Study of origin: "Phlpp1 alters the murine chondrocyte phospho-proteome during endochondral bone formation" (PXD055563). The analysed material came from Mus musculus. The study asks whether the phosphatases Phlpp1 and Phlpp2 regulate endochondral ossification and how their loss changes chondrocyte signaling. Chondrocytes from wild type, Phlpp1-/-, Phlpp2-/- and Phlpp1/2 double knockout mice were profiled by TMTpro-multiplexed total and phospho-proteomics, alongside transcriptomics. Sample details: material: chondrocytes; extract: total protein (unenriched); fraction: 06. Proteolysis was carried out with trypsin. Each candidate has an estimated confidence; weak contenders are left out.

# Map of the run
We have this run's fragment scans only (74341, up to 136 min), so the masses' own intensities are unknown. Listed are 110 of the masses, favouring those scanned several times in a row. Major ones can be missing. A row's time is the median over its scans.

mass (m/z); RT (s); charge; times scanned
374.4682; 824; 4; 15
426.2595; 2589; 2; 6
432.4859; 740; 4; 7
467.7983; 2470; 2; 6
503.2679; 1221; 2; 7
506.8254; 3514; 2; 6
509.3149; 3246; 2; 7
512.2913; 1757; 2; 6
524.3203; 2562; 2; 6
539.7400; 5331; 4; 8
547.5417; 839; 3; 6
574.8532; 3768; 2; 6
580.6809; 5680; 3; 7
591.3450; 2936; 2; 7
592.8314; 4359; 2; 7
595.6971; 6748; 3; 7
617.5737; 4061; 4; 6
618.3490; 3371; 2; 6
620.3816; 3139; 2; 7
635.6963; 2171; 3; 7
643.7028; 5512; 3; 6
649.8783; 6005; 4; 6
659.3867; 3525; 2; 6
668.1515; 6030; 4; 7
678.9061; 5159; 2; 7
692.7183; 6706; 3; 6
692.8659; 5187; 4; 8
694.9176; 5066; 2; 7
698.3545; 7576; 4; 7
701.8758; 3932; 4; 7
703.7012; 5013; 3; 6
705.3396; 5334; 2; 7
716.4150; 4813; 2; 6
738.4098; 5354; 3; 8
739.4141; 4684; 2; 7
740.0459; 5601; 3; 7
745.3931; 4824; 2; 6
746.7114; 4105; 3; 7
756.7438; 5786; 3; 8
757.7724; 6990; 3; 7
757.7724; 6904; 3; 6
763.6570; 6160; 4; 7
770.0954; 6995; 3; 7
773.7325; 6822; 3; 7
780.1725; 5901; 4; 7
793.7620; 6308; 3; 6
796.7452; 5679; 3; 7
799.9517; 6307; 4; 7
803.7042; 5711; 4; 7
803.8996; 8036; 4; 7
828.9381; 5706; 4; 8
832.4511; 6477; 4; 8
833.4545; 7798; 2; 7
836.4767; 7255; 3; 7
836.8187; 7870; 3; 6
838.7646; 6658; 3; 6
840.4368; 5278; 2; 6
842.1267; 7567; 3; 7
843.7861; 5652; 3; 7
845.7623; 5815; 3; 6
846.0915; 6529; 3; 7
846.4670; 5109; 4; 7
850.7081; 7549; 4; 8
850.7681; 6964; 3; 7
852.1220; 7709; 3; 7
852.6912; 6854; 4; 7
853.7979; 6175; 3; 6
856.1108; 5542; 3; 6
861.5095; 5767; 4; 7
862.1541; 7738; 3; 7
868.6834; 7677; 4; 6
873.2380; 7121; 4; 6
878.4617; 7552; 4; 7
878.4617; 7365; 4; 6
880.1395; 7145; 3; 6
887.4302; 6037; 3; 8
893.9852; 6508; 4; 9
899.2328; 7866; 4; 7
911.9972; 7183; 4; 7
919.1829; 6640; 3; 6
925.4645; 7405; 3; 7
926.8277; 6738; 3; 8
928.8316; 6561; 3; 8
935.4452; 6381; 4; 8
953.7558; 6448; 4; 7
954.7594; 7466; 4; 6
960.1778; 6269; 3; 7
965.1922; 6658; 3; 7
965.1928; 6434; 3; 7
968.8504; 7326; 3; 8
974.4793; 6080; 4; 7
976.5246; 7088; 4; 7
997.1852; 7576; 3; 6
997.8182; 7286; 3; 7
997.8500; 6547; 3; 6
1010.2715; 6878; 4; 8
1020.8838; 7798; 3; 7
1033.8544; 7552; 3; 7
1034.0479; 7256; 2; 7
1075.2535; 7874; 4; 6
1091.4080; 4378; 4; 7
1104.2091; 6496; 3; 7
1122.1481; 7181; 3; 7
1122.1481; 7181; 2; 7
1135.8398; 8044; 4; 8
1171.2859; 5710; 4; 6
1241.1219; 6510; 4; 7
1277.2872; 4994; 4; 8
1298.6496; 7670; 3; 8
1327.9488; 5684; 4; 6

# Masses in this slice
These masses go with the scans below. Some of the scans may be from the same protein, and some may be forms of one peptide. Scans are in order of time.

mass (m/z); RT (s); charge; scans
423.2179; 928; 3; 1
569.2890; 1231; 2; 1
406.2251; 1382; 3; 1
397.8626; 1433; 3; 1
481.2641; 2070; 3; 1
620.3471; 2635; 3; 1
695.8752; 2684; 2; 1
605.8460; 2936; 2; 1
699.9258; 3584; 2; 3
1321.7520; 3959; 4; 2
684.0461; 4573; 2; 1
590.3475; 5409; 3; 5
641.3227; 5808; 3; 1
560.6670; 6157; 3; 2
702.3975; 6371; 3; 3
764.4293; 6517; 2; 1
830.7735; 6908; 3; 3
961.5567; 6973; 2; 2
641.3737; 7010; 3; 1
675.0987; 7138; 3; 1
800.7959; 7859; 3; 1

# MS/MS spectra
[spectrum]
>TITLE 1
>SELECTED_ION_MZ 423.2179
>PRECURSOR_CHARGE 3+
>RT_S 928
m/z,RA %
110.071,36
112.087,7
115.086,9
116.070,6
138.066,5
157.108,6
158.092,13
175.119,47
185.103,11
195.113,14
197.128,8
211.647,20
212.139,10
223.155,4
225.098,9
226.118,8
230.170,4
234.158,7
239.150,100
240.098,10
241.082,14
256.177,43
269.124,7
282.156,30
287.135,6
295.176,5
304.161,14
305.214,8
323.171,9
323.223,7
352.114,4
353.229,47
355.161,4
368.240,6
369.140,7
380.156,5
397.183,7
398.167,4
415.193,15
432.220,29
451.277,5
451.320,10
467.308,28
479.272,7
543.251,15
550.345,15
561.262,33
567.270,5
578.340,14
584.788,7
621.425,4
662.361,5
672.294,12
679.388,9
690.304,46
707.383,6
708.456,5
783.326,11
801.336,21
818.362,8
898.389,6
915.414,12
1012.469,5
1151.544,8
Peaks accounted for: -
Proposed sequence: no confident match

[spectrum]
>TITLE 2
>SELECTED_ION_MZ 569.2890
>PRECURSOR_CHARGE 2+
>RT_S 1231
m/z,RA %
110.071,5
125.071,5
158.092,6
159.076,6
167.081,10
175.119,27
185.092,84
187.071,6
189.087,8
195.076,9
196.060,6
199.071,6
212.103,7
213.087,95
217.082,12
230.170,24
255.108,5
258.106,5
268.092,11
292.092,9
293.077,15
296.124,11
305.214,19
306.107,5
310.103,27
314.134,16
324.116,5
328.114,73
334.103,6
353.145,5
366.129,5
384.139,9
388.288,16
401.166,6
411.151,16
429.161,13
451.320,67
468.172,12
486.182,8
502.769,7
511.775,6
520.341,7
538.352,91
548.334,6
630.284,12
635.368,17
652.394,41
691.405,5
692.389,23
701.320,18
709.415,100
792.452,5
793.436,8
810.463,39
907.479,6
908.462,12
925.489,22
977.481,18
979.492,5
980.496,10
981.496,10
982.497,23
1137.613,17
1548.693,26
Peaks accounted for: 159.076 = int. TG | 185.092 = a2 | 189.087 = int. DT-28 | 195.076 = b2-18 | 199.071 = int. DT-18 | 213.087 = b2 | 217.082 = int. DT | 296.124 = int. PDT-18 | 305.214 = intact tag | 310.103 = b3-18 | 314.134 = int. PDT | 328.114 = b3 | 401.166 = a4 | 411.151 = b4-18 | 429.161 = b4 | 451.320 = y1 | 468.172 = b5-18 | 486.182 = b5 | 502.769 = y7-18(2+) | 511.775 = y7(2+) | 520.341 = y2-18 | 538.352 = y2 | 635.368 = y3-17 | 652.394 = y3 | 691.405 = y4-18 | 692.389 = y4-17 | 709.415 = y4 | 792.452 = y5-18 | 793.436 = y5-17 | 810.463 = y5 | 907.479 = y6-18 | 908.462 = y6-17 | 925.489 = y6
Proposed sequence: DPDTGNSK[TMTpro]
Estimated probability: 99%
Source protein: Splicing factor 3B subunit 4 (Sf3b4, Q8QZY9)

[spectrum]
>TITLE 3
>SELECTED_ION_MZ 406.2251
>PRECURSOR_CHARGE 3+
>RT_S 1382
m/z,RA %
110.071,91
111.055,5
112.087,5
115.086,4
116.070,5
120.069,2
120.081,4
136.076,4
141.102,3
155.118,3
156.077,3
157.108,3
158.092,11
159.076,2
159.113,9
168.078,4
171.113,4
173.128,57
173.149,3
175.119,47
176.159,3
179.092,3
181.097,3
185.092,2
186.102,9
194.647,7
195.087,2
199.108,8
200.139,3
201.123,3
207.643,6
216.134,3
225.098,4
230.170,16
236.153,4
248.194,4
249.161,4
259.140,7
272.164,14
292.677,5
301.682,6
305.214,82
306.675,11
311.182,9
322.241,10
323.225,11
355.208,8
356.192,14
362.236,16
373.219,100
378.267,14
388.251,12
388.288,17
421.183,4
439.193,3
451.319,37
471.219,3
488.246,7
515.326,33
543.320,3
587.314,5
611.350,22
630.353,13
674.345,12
Peaks accounted for: 110.071 = imm(H) | 112.087 = imm(R-17) | 157.108 = y1-18 | 158.092 = y1-17 | 171.113 = int. PT-28 | 175.119 = y1 | 181.097 = int. PT-18 | 199.108 = int. PT | 225.098 = int. HS | 259.140 = y2-17 | 272.164 = b2(2+) | 305.214 = intact tag | 306.675 = b3-18(2+) | 355.208 = y3-18 | 356.192 = y3-17 | 373.219 = y3 | 378.267 = a1 | 439.193 = int. HSVD | 471.219 = y4-17 | 488.246 = y4 | 515.326 = a2 | 543.320 = b2 | 587.314 = y5 | 630.353 = b3 | 674.345 = y6
Proposed sequence: [TMTpro]-THSVDPTR
Estimated probability: 99%
Source protein: Palmitoyltransferase ZDHHC17 (Zdhhc17, Q80TN5)

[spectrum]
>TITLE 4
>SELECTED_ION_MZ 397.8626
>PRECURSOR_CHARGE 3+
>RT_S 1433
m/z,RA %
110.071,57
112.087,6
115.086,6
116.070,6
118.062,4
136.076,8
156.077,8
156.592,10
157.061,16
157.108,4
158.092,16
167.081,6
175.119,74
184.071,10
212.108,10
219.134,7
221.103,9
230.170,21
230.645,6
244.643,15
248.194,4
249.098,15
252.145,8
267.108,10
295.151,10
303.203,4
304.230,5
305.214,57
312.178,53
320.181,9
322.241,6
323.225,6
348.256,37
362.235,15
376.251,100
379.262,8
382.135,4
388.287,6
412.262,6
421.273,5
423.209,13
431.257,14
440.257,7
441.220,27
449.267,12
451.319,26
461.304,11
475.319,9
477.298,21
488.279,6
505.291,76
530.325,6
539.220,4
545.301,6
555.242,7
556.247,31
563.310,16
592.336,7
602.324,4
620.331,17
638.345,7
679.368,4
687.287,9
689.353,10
Peaks accounted for: 110.071 = imm(H) | 112.087 = imm(R-17) | 156.592 = y2(2+) | 157.108 = y1-18 | 158.092 = y1-17 | 175.119 = y1 | 212.108 = y3-18(2+) | 249.098 = int. EH-18 | 267.108 = int. EH | 295.151 = y2-17 | 305.214 = intact tag | 312.178 = y2 | 348.256 = a1 | 376.251 = b1 | 382.135 = int. DEH | 423.209 = y3-18 | 441.220 = y3 | 477.298 = a2 | 505.291 = b2 | 539.220 = y4-17 | 556.247 = y4 | 687.287 = y5
Proposed sequence: [TMTpro]-AEMDEHR
Estimated probability: 99%
Source protein: Serine/threonine-protein kinase TAO1 (Taok1, Q5F2E8) (or a close relative)

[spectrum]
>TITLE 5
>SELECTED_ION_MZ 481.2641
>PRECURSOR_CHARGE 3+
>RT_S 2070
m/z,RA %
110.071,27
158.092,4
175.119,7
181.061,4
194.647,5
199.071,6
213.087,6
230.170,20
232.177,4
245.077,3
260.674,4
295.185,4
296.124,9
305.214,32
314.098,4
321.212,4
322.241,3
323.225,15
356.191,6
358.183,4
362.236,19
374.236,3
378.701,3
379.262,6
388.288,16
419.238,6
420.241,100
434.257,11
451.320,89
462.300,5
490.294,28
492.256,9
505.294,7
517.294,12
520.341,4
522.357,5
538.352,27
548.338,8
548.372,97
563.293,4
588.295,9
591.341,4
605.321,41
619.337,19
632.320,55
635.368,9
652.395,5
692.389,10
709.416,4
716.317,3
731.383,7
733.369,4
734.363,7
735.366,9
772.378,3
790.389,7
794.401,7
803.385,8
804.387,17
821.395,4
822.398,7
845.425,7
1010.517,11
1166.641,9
Compared with scan 2, the neutral mass is about 304.21 Da heavier. Shared peaks include that scan's y1, y2, y3 and y4. Moved by the same mass: scan 2's b2 to 517.294, b3 to 632.320, b4 to 733.369, b5 to 790.389.
Peaks accounted for: 260.674 = y2-18(2+) | 305.214 = intact tag | 420.241 = b1 | 451.320 = y1 | 517.294 = b2 | 520.341 = y2-18 | 538.352 = y2 | 632.320 = b3 | 635.368 = y3-17 | 652.395 = y3 | 692.389 = y4-17 | 709.416 = y4 | 733.369 = b4 | 772.378 = b5-18 | 790.389 = b5
Proposed sequence: [TMTpro]-DPDTGNSK[TMTpro]
Estimated probability: 99%
Source protein: Splicing factor 3B subunit 4 (Sf3b4, Q8QZY9)

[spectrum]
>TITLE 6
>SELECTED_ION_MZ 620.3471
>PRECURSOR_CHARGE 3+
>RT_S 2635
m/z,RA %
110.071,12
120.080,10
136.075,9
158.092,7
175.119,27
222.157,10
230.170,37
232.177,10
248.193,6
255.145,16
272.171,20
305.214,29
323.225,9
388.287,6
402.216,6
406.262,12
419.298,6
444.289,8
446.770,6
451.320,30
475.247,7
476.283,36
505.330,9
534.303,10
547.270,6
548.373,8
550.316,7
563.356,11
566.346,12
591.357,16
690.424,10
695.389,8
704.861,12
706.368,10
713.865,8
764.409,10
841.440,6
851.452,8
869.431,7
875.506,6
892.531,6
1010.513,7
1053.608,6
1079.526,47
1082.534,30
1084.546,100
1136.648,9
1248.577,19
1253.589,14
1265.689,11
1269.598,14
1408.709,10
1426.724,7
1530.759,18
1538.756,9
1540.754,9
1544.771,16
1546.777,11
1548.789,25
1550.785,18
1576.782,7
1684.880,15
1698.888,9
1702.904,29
Peaks accounted for: 120.080 = imm(F) | 305.214 = intact tag | 446.770 = b5(2+) | 451.320 = y1 | 475.247 = y6-18(2+) | 566.346 = y2 | 591.357 = b2-17 | 690.424 = b3-17 | 695.389 = y3 | 704.861 = b10(2+) | 875.506 = b5-17 | 892.531 = b5 | 1408.709 = b10
Proposed sequence: [TMTpro]-RFVGQSGQEDK[TMTpro]
Estimated probability: 90%
Source protein: ATP-dependent RNA helicase DDX54 (Ddx54, Q8K4L0)

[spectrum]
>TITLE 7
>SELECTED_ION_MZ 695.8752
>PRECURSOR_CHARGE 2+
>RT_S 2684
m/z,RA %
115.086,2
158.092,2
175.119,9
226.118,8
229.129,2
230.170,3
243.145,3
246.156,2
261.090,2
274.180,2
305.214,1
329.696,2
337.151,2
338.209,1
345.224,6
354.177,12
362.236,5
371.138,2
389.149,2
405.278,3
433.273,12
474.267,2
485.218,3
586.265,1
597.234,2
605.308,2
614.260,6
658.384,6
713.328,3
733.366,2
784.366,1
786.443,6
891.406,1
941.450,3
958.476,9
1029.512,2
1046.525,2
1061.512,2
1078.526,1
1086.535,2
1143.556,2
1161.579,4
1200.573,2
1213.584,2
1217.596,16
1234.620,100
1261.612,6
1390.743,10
Peaks accounted for: 158.092 = y1-17 | 175.119 = y1 | 229.129 = y2-17 | 246.156 = y2 | 305.214 = intact tag | 345.224 = y3 | 354.177 = int. PQQ | 362.236 = b1 | 371.138 = int. QME-18 | 389.149 = int. QME | 405.278 = a2 | 433.273 = b2 | 474.267 = y4 | 485.218 = int. PQQM | 605.308 = y5 | 614.260 = int. PQQME | 658.384 = b4 | 713.328 = int. PQQMEV | 733.366 = y6 | 786.443 = b5 | 941.450 = y8-17 | 958.476 = y8 | 1029.512 = y9 | 1046.525 = b7 | 1390.743 = parent
Proposed sequence: [TMTpro]-GAPQQMEVAR
Estimated probability: 99%
Source protein: Far upstream element (FUSE) binding protein 3 (Fubp3, Q3TIX6)

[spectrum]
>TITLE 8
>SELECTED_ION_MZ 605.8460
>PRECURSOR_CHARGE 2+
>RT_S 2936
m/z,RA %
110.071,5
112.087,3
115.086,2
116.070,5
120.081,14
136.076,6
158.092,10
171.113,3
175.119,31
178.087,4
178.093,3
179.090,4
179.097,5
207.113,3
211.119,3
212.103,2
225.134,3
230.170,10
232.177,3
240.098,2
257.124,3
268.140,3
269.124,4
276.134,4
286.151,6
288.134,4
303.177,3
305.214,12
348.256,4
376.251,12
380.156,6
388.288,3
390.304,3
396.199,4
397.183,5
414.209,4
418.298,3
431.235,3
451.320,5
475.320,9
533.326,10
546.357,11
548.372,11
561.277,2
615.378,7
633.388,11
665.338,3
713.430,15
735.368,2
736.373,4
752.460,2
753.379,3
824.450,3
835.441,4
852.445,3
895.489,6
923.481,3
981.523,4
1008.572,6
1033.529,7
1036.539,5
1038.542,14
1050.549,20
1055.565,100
Peaks accounted for: 112.087 = imm(R-17) | 120.081 = imm(F) | 158.092 = y1-17 | 175.119 = y1 | 286.151 = y2-17 | 303.177 = y2 | 305.214 = intact tag | 348.256 = a1 | 376.251 = b1 | 414.209 = y3-17 | 431.235 = y3 | 475.320 = b2 | 546.357 = b3 | 561.277 = y4-17 | 615.378 = b4-18 | 633.388 = b4 | 665.338 = y5 | 736.373 = y6 | 835.441 = y7
Proposed sequence: [TMTpro]-AVASFQQR
Estimated probability: 99%
Source protein: ATP-dependent RNA helicase DDX54 (Ddx54, Q8K4L0)

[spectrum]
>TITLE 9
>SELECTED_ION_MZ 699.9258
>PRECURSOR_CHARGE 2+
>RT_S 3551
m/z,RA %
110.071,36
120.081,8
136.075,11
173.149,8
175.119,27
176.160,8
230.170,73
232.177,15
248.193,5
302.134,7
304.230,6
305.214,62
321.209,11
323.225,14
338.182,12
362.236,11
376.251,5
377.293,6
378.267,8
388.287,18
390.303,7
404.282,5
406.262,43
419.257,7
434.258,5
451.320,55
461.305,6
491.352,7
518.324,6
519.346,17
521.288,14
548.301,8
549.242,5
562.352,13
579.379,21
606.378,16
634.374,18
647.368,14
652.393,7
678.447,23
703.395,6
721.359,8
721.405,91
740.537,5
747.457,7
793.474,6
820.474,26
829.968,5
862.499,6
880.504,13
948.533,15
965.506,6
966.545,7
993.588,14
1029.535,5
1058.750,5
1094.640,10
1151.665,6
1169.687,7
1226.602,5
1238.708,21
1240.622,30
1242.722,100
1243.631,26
Peaks accounted for: 302.134 = int. SDV | 305.214 = intact tag | 378.267 = a1 | 406.262 = b1 | 451.320 = y1 | 491.352 = a2 | 519.346 = b2 | 562.352 = y2-17 | 579.379 = y2 | 606.378 = b3 | 678.447 = y3 | 703.395 = b4-18 | 721.405 = b4 | 793.474 = y4 | 820.474 = b5 | 862.499 = y5-18 | 880.504 = y5 | 948.533 = b6 | 993.588 = y6
Proposed sequence: [TMTpro]-TLSDVQK[TMTpro]
Estimated probability: 99%
Source protein: Choline transporter-like protein 1 (Slc44a1, Q6X893)

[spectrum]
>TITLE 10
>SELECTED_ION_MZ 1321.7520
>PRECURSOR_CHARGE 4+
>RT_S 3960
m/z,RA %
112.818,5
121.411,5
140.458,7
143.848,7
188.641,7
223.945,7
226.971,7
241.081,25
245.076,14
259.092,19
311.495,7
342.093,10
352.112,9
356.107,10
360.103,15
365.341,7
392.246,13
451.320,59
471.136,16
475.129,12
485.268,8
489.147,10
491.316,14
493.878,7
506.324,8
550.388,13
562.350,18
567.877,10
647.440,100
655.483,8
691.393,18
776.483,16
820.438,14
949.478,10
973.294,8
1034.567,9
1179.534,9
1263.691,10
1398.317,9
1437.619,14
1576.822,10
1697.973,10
Peaks accounted for: 392.246 = b1 | 451.320 = y1 | 550.388 = y2 | 562.350 = b3 | 647.440 = int. K[TMTpro]LT | 691.393 = b4 | 776.483 = int. K[TMTpro]LTE
Proposed sequence: [TMTpro]-SLGEVNFTATAEALQSPELC[Carbamidomethyl]GNK[TMTpro]LTEVPALVHK[TMTpro]DTVVK[TMTpro] as its M+1 isotope
Estimated probability: 50%
Source protein: Pregnancy zone protein (Pzp, Q61838), if the peptide is right

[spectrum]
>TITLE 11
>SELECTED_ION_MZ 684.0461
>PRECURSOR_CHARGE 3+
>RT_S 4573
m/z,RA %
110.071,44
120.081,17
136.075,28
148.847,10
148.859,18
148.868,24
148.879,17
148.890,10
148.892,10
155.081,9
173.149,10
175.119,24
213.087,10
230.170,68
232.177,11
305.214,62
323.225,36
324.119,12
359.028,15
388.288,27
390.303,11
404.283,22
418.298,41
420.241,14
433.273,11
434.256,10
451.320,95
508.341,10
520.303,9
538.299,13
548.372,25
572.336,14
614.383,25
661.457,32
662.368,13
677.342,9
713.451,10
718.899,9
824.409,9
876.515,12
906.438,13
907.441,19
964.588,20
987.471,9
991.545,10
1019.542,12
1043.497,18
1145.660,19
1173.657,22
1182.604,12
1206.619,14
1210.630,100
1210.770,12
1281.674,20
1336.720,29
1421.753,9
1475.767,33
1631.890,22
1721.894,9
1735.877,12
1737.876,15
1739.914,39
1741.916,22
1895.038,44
Peaks accounted for: 120.081 = imm(F) | 136.075 = imm(Y) | 305.214 = intact tag | 420.241 = b1 | 451.320 = y1 | 520.303 = a2 | 548.372 = y2 | 677.342 = b3 | 824.409 = b4 | 964.588 = y5 | 987.471 = b5
Proposed sequence: [TMTpro]-DQEFYVPYRPK[TMTpro]
Estimated probability: 99%
Source protein: ATP-dependent RNA helicase DDX54 (Ddx54, Q8K4L0)

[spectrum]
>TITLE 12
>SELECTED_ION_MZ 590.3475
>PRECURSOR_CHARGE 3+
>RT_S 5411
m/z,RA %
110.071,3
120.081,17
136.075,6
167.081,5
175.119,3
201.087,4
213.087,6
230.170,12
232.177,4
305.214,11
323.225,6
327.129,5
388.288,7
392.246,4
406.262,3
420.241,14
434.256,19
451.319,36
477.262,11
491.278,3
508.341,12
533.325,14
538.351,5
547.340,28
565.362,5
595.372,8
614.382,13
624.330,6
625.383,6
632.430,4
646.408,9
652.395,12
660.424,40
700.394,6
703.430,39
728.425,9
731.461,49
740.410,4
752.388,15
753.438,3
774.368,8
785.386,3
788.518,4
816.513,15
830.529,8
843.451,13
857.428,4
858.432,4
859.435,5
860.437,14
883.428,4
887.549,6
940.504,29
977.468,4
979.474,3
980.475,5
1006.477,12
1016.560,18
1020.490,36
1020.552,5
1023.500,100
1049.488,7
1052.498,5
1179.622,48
Peaks accounted for: 305.214 = intact tag | 392.246 = a1 | 420.241 = b1 | 451.319 = y1 | 477.262 = y7(2+) | 508.341 = y2 | 533.325 = b2 | 595.372 = y3 | 646.408 = b3 | 652.395 = y4 | 703.430 = b4 | 753.438 = y5 | 788.518 = a5 | 816.513 = b5 | 887.549 = b6
Proposed sequence: [TMTpro]-DIIGLAETGSGK[TMTpro]
Estimated probability: 99%
Source protein: Probable ATP-dependent RNA helicase DDX47 (Ddx47, Q9CWX9)

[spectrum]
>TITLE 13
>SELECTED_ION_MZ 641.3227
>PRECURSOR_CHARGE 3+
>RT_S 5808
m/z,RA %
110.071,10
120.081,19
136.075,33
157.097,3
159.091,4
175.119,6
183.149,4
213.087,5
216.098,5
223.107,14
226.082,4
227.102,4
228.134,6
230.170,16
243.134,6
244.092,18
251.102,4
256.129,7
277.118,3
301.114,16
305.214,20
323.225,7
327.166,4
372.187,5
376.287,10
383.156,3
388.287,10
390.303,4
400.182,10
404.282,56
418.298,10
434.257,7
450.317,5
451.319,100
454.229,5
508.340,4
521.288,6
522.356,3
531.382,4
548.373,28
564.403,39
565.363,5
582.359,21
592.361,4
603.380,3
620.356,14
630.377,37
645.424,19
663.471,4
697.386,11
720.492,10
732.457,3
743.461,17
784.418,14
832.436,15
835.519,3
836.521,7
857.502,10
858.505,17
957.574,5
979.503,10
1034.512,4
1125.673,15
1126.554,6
Peaks accounted for: 120.081 = imm(F) | 136.075 = imm(Y) | 216.098 = a2 | 226.082 = b2-18 | 244.092 = b2 | 301.114 = b3 | 305.214 = intact tag | 372.187 = a4 | 383.156 = b4-17 | 400.182 = b4 | 451.319 = y1 | 582.359 = y2 | 697.386 = y3 | 784.418 = y4 | 1034.512 = y6
Proposed sequence: NEGVIEFVSYSDMK[TMTpro]
Estimated probability: 99%
Source protein: Serine/arginine-rich splicing factor 4 (Srsf4, Q8VE97)

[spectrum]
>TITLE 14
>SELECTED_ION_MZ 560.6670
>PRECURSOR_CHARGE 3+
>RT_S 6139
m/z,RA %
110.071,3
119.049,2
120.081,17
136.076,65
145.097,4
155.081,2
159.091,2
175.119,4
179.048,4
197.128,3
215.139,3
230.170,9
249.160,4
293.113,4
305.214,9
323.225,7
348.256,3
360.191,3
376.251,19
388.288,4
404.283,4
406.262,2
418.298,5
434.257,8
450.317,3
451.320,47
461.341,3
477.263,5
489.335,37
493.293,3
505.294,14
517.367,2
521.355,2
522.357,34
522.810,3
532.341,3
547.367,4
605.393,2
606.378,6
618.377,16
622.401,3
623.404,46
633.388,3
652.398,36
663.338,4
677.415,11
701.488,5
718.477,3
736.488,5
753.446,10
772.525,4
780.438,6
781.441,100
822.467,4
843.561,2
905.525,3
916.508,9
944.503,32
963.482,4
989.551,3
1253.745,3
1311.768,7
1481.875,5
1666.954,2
Peaks accounted for: 136.076 = imm(Y) | 197.128 = int. LT-18 | 215.139 = int. LT | 293.113 = int. YE | 305.214 = intact tag | 348.256 = a1 | 376.251 = b1 | 451.320 = y1 | 461.341 = a2 | 489.335 = b2 | 522.357 = y2 | 605.393 = y3-18 | 606.378 = y3-17 | 623.404 = y3 | 652.398 = b3 | 718.477 = y4-18 | 736.488 = y4 | 753.446 = a4 | 781.441 = b4 | 916.508 = a5 | 944.503 = b5
Proposed sequence: [TMTpro]-ALYEYLTAK[TMTpro]
Estimated probability: 99%
Source protein: Leucine-rich PPR motif-containing protein, mitochondrial (Lrpprc, Q6PB66)

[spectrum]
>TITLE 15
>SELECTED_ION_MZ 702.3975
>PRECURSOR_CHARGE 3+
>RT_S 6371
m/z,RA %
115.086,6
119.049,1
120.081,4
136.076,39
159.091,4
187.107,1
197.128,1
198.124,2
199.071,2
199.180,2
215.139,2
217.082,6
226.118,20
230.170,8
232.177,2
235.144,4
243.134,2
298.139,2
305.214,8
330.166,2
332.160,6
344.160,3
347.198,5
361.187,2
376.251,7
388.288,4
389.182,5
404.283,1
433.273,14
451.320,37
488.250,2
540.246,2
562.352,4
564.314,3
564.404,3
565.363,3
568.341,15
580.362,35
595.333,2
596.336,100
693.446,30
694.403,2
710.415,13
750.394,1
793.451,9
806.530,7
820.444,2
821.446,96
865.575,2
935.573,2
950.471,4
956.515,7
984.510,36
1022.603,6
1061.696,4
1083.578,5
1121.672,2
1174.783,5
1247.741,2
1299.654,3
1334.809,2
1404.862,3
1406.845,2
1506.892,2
Peaks accounted for: 136.076 = imm(Y) | 187.107 = int. VS | 198.124 = int. PQ-28 | 199.071 = int. SE-18 | 215.139 = int. EI-28 | 217.082 = int. SE | 226.118 = int. PQ | 243.134 = int. EI | 305.214 = intact tag | 330.166 = int. SEI | 376.251 = b1 | 389.182 = int. YPQ | 433.273 = b2 | 451.320 = y1 | 488.250 = int. PQYV | 562.352 = y2-18 | 568.341 = a3 | 580.362 = y2 | 596.336 = b3 | 693.446 = y3 | 793.451 = a5 | 806.530 = y4 | 821.446 = b5 | 935.573 = y5 | 956.515 = a6 | 984.510 = b6 | 1022.603 = y6 | 1083.578 = b7 | 1121.672 = y7 | 1299.654 = b9
Proposed sequence: [TMTpro]-AGYPQYVSEILEK[TMTpro]
Estimated probability: 99%
Source protein: Leucine-rich PPR motif-containing protein, mitochondrial (Lrpprc, Q6PB66)

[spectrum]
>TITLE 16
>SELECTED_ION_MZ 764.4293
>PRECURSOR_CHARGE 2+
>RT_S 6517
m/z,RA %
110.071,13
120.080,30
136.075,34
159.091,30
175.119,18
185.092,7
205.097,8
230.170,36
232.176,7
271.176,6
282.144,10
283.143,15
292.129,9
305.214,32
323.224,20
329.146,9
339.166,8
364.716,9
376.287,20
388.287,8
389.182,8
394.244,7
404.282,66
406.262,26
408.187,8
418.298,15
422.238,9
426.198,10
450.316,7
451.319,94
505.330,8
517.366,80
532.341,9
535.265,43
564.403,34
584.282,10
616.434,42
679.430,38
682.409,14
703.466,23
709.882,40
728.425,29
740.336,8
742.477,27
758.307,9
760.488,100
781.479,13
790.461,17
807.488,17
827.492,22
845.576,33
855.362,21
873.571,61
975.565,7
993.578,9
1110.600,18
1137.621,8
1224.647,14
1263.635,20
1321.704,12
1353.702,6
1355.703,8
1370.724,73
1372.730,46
Peaks accounted for: 120.080 = imm(F) | 175.119 = y1 | 271.176 = y2-17 | 305.214 = intact tag | 505.330 = b2 | 535.265 = y4 | 975.565 = b6-18 | 993.578 = b6
Proposed sequence: [TMTpro]-SLLFLDSC[Carbamidomethyl]LR
Estimated probability: 25%
Source protein: Queuine tRNA-ribosyltransferase accessory subunit 2 (Qtrt2, B8ZXI1), if the peptide is right
Probable second peptide in the scan: [TMTpro]-VLVSGLPPSGSWQDLK[TMTpro] [z=3] - 451.319 = y1 | 517.366 = b2 | 564.403 = y2 | 616.434 = b3 | 679.430 = y3 | 703.466 = b4 | 760.488 = b5 | 807.488 = y4 | 873.571 = b6 | 1137.621 = y7 | 1224.647 = y8 | 1321.704 = y9

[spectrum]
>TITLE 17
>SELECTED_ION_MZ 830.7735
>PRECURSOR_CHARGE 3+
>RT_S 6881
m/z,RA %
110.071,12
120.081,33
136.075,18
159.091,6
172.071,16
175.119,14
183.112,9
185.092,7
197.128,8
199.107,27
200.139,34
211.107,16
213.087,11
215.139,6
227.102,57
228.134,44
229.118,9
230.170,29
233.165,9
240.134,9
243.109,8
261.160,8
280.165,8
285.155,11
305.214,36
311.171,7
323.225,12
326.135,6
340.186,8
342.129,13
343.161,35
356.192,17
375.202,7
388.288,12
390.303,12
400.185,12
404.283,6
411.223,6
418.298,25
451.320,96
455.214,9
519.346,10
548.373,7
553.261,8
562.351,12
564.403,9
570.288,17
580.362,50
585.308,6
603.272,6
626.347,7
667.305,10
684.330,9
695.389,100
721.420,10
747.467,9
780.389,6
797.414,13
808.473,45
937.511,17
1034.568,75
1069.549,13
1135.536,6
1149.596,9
Peaks accounted for: 120.081 = imm(F) | 172.071 = int. GN | 185.092 = int. DP-28 | 199.107 = int. PE-28 | 200.139 = a2 | 211.107 = b2-17 | 213.087 = int. DP | 227.102 = int. PE | 228.134 = b2 | 229.118 = int. LD | 233.165 = int. IF-28 | 243.109 = int. GAN | 261.160 = int. IF | 285.155 = int. IGN | 305.214 = intact tag | 326.135 = b3-17 | 340.186 = int. PEI | 342.129 = int. DPE | 343.161 = b3 | 356.192 = int. GANI | 375.202 = int. NIF | 400.185 = int. GNLD | 451.320 = y1 | 455.214 = int. LDPE | 553.261 = b6-17 | 562.351 = y2-18 | 570.288 = b6 | 580.362 = y2 | 667.305 = b7-17 | 684.330 = b7 | 695.389 = y3 | 780.389 = b8-17 | 797.414 = b8 | 808.473 = y4 | 937.511 = y5 | 1034.568 = y6 | 1149.596 = y7
Proposed sequence: NLDVGANIFIGNLDPEIDEK[TMTpro]
Estimated probability: 99%
Source protein: Splicing factor 3B subunit 4 (Sf3b4, Q8QZY9)

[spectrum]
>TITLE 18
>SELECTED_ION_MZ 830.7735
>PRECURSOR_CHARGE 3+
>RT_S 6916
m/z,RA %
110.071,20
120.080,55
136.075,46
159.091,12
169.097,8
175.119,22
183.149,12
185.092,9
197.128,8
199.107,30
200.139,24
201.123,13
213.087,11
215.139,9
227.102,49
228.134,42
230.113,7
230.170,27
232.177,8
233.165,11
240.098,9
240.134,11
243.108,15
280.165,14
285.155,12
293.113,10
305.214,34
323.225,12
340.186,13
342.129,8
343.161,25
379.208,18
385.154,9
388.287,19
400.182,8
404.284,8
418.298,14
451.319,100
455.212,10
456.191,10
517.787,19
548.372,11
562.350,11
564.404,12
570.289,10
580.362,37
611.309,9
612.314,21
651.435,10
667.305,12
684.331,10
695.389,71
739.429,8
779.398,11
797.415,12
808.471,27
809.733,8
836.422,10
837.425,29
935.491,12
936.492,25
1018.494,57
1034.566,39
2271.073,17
The same precursor as scan 17. Recurring here: scan 17's b6, b7, b8, y1, y2, y3, y4 and y6.
Peaks accounted for: 120.080 = imm(F) | 200.139 = a2 | 228.134 = b2 | 243.108 = int. GAN | 285.155 = int. IGN | 305.214 = intact tag | 340.186 = int. PEI | 342.129 = int. DPE | 343.161 = b3 | 400.182 = int. GNLD | 451.319 = y1 | 455.212 = int. LDPE | 517.787 = y6(2+) | 562.350 = y2-18 | 570.289 = b6 | 580.362 = y2 | 667.305 = b7-17 | 684.331 = b7 | 695.389 = y3 | 779.398 = b8-18 | 797.415 = b8 | 808.471 = y4 | 1034.566 = y6
Proposed sequence: NLDVGANIFIGNLDPEIDEK[TMTpro]
Estimated probability: 99%
Source protein: Splicing factor 3B subunit 4 (Sf3b4, Q8QZY9)

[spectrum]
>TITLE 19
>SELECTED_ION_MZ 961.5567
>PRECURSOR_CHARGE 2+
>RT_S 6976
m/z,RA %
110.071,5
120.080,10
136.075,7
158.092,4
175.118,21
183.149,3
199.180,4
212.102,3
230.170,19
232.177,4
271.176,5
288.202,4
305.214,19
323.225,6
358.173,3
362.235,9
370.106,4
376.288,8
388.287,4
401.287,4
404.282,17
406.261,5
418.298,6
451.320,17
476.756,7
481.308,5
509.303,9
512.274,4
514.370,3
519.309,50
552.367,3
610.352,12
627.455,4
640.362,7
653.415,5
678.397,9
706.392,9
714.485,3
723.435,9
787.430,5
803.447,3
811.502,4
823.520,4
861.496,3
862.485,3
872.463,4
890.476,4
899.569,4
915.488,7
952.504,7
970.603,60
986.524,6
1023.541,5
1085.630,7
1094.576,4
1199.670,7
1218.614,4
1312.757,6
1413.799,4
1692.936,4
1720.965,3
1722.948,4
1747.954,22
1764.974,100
Peaks accounted for: 120.080 = imm(F) | 158.092 = y1-17 | 175.118 = y1 | 271.176 = y2-17 | 288.202 = y2 | 305.214 = intact tag | 362.235 = b1 | 401.287 = y3 | 481.308 = a2 | 509.303 = b2 | 514.370 = y4 | 610.352 = b3 | 627.455 = y5 | 714.485 = y6 | 723.435 = b4 | 811.502 = y7-17 | 899.569 = y8 | 952.504 = b6 | 970.603 = y9 | 1023.541 = b7 | 1085.630 = y10 | 1094.576 = b8 | 1199.670 = y11 | 1312.757 = y12 | 1413.799 = y13
Proposed sequence: [TMTpro]-GFTLNDAANSLLIIR
Estimated probability: 99%
Source protein: Leucine-rich PPR motif-containing protein, mitochondrial (Lrpprc, Q6PB66)

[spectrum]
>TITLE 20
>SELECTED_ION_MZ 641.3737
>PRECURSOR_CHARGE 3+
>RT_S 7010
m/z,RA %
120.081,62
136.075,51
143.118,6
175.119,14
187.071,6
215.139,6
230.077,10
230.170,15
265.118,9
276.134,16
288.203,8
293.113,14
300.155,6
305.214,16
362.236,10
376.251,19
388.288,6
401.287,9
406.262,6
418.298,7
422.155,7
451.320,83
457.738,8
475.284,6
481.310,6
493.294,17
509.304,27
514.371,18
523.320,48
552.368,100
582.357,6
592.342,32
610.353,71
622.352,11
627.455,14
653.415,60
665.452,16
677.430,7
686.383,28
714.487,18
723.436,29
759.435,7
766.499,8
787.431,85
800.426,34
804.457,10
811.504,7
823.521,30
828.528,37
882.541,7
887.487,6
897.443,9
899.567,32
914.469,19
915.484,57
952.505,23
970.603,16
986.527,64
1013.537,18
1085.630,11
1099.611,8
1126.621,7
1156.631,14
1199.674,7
Same neutral mass as scan 19, at another charge. Recurring here: scan 19's y3, y4, y5, y6, y8, y9, y10 and y11.
Peaks accounted for: 120.081 = imm(F) | 175.119 = y1 | 288.203 = y2 | 305.214 = intact tag | 362.236 = b1 | 401.287 = y3 | 481.310 = a2 | 509.304 = b2 | 514.371 = y4 | 582.357 = a3 | 592.342 = b3-18 | 610.353 = b3 | 627.455 = y5 | 714.487 = y6 | 723.436 = b4 | 811.504 = y7-17 | 828.528 = y7 | 882.541 = y8-17 | 899.567 = y8 | 952.505 = b6 | 970.603 = y9 | 1085.630 = y10 | 1199.674 = y11
Proposed sequence: [TMTpro]-GFTLNDAANSLLIIR
Estimated probability: 99%
Source protein: Leucine-rich PPR motif-containing protein, mitochondrial (Lrpprc, Q6PB66)

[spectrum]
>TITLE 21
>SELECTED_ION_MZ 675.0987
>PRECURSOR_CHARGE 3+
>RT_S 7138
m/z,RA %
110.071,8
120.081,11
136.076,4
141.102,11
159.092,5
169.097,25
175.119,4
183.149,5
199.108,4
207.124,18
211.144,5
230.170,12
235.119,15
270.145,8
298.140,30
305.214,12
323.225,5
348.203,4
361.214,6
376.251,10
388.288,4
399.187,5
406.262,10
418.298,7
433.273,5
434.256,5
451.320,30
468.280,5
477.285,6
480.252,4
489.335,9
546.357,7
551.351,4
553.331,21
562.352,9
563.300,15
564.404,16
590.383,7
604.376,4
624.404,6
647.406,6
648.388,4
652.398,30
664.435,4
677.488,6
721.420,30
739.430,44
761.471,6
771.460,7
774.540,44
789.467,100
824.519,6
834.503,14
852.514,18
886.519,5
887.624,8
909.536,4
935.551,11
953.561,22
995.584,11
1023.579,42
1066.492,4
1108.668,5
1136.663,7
Peaks accounted for: 110.071 = imm(H) | 305.214 = intact tag | 348.203 = int. LPH | 406.262 = a1 | 434.256 = b1 | 451.320 = y1 | 563.300 = b2 | 564.404 = y2 | 648.388 = a3 | 677.488 = y3 | 761.471 = a4 | 771.460 = b4-18 | 774.540 = y4 | 789.467 = b4 | 886.519 = b5 | 887.624 = y5 | 995.584 = a6 | 1023.579 = b6 | 1108.668 = a7 | 1136.663 = b7
Proposed sequence: [TMTpro]-EELLPHLLPLLK[TMTpro]
Estimated probability: 99%
Source protein: Transportin-2 (Tnpo2, Q99LG2)

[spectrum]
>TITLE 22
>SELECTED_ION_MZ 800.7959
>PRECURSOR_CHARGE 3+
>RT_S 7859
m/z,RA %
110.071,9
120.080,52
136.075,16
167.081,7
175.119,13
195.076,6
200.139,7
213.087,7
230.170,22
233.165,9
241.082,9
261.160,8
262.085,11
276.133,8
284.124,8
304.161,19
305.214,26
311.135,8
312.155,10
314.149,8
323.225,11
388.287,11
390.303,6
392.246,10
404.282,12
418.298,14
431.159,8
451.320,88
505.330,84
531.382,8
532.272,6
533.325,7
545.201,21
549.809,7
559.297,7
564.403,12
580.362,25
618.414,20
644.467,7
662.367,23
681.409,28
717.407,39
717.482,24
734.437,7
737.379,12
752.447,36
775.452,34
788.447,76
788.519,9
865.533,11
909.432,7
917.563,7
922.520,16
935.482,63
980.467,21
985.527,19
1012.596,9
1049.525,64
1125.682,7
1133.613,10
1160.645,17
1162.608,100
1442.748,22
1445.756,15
Peaks accounted for: 120.080 = imm(F) | 213.087 = int. PD | 233.165 = int. LF-28 | 261.160 = int. LF | 262.085 = int. M[Oxidation]N | 284.124 = int. PDA | 305.214 = intact tag | 392.246 = b1 | 431.159 = int. PDAM[Oxidation] | 451.320 = y1 | 505.330 = b2 | 545.201 = int. PDAM[Oxidation]N | 580.362 = y2 | 681.409 = y3 | 717.407 = b4 | 734.437 = y4-18 | 752.447 = y4 | 788.447 = b5 | 865.533 = y5 | 935.482 = b6 | 985.527 = b7-64 | 1012.596 = y6 | 1049.525 = b7 | 1125.682 = y7 | 1162.608 = b8
Proposed sequence: [TMTpro]-SIPDAM[Oxidation]NLILFLATEK[TMTpro]
Estimated probability: 99%
Source protein: Leucine-rich PPR motif-containing protein, mitochondrial (Lrpprc, Q6PB66)

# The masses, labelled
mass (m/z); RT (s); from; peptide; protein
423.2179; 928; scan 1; unlabelled; -
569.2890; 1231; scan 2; DPDTGNSK[TMTpro]; Sf3b4
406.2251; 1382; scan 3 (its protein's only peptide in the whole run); [TMTpro]-THSVDPTR; Zdhhc17 (rests on one peptide)
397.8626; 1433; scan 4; [TMTpro]-AEMDEHR; Taok1 (or a close relative)
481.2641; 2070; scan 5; [TMTpro]-DPDTGNSK[TMTpro]; Sf3b4
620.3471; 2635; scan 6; [TMTpro]-RFVGQSGQEDK[TMTpro]; Ddx54
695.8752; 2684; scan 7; [TMTpro]-GAPQQMEVAR; Fubp3
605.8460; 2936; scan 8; [TMTpro]-AVASFQQR; Ddx54
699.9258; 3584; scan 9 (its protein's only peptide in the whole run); [TMTpro]-TLSDVQK[TMTpro]; Slc44a1 (rests on one peptide)
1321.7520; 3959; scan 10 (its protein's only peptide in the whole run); [TMTpro]-SLGEVNFTATAEALQSPELC[Carbamidomethyl]GNK[TMTpro]LTEVPALVHK[TMTpro]DTVVK[TMTpro] as its M+1 isotope (uncertain); Pzp, if the peptide is right (rests on one peptide)
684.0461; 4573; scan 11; [TMTpro]-DQEFYVPYRPK[TMTpro]; Ddx54
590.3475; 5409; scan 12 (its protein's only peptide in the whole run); [TMTpro]-DIIGLAETGSGK[TMTpro]; Ddx47 (rests on one peptide)
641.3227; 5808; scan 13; NEGVIEFVSYSDMK[TMTpro]; Srsf4
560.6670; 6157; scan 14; [TMTpro]-ALYEYLTAK[TMTpro]; Lrpprc
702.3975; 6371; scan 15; [TMTpro]-AGYPQYVSEILEK[TMTpro]; Lrpprc
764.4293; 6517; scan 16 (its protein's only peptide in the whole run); [TMTpro]-SLLFLDSC[Carbamidomethyl]LR (only a guess); Qtrt2, if the peptide is right (rests on one peptide)
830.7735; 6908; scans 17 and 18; NLDVGANIFIGNLDPEIDEK[TMTpro]; Sf3b4
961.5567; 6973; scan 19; [TMTpro]-GFTLNDAANSLLIIR; Lrpprc
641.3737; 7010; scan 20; [TMTpro]-GFTLNDAANSLLIIR; Lrpprc
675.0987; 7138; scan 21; [TMTpro]-EELLPHLLPLLK[TMTpro]; Tnpo2
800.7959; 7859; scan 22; [TMTpro]-SIPDAM[Oxidation]NLILFLATEK[TMTpro]; Lrpprc

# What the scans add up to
- Scans 2, 5, 17 and 18: 2 peptides of Splicing factor 3B subunit 4 (Sf3b4, Q8QZY9). These scans cover residues 95-114 and 135-142 of its 424 residues.
- Scans 6, 8 and 11: 3 peptides of ATP-dependent RNA helicase DDX54 (Ddx54, Q8K4L0). These scans cover residues 601-608, 669-679 and 730-740 of its 874 residues.
- Scans 14, 15, 19, 20 and 22: 4 peptides of Leucine-rich PPR motif-containing protein, mitochondrial (Lrpprc, Q6PB66). These scans cover residues 314-326, 333-348, 1098-1112 and 1337-1345 of its 1392 residues.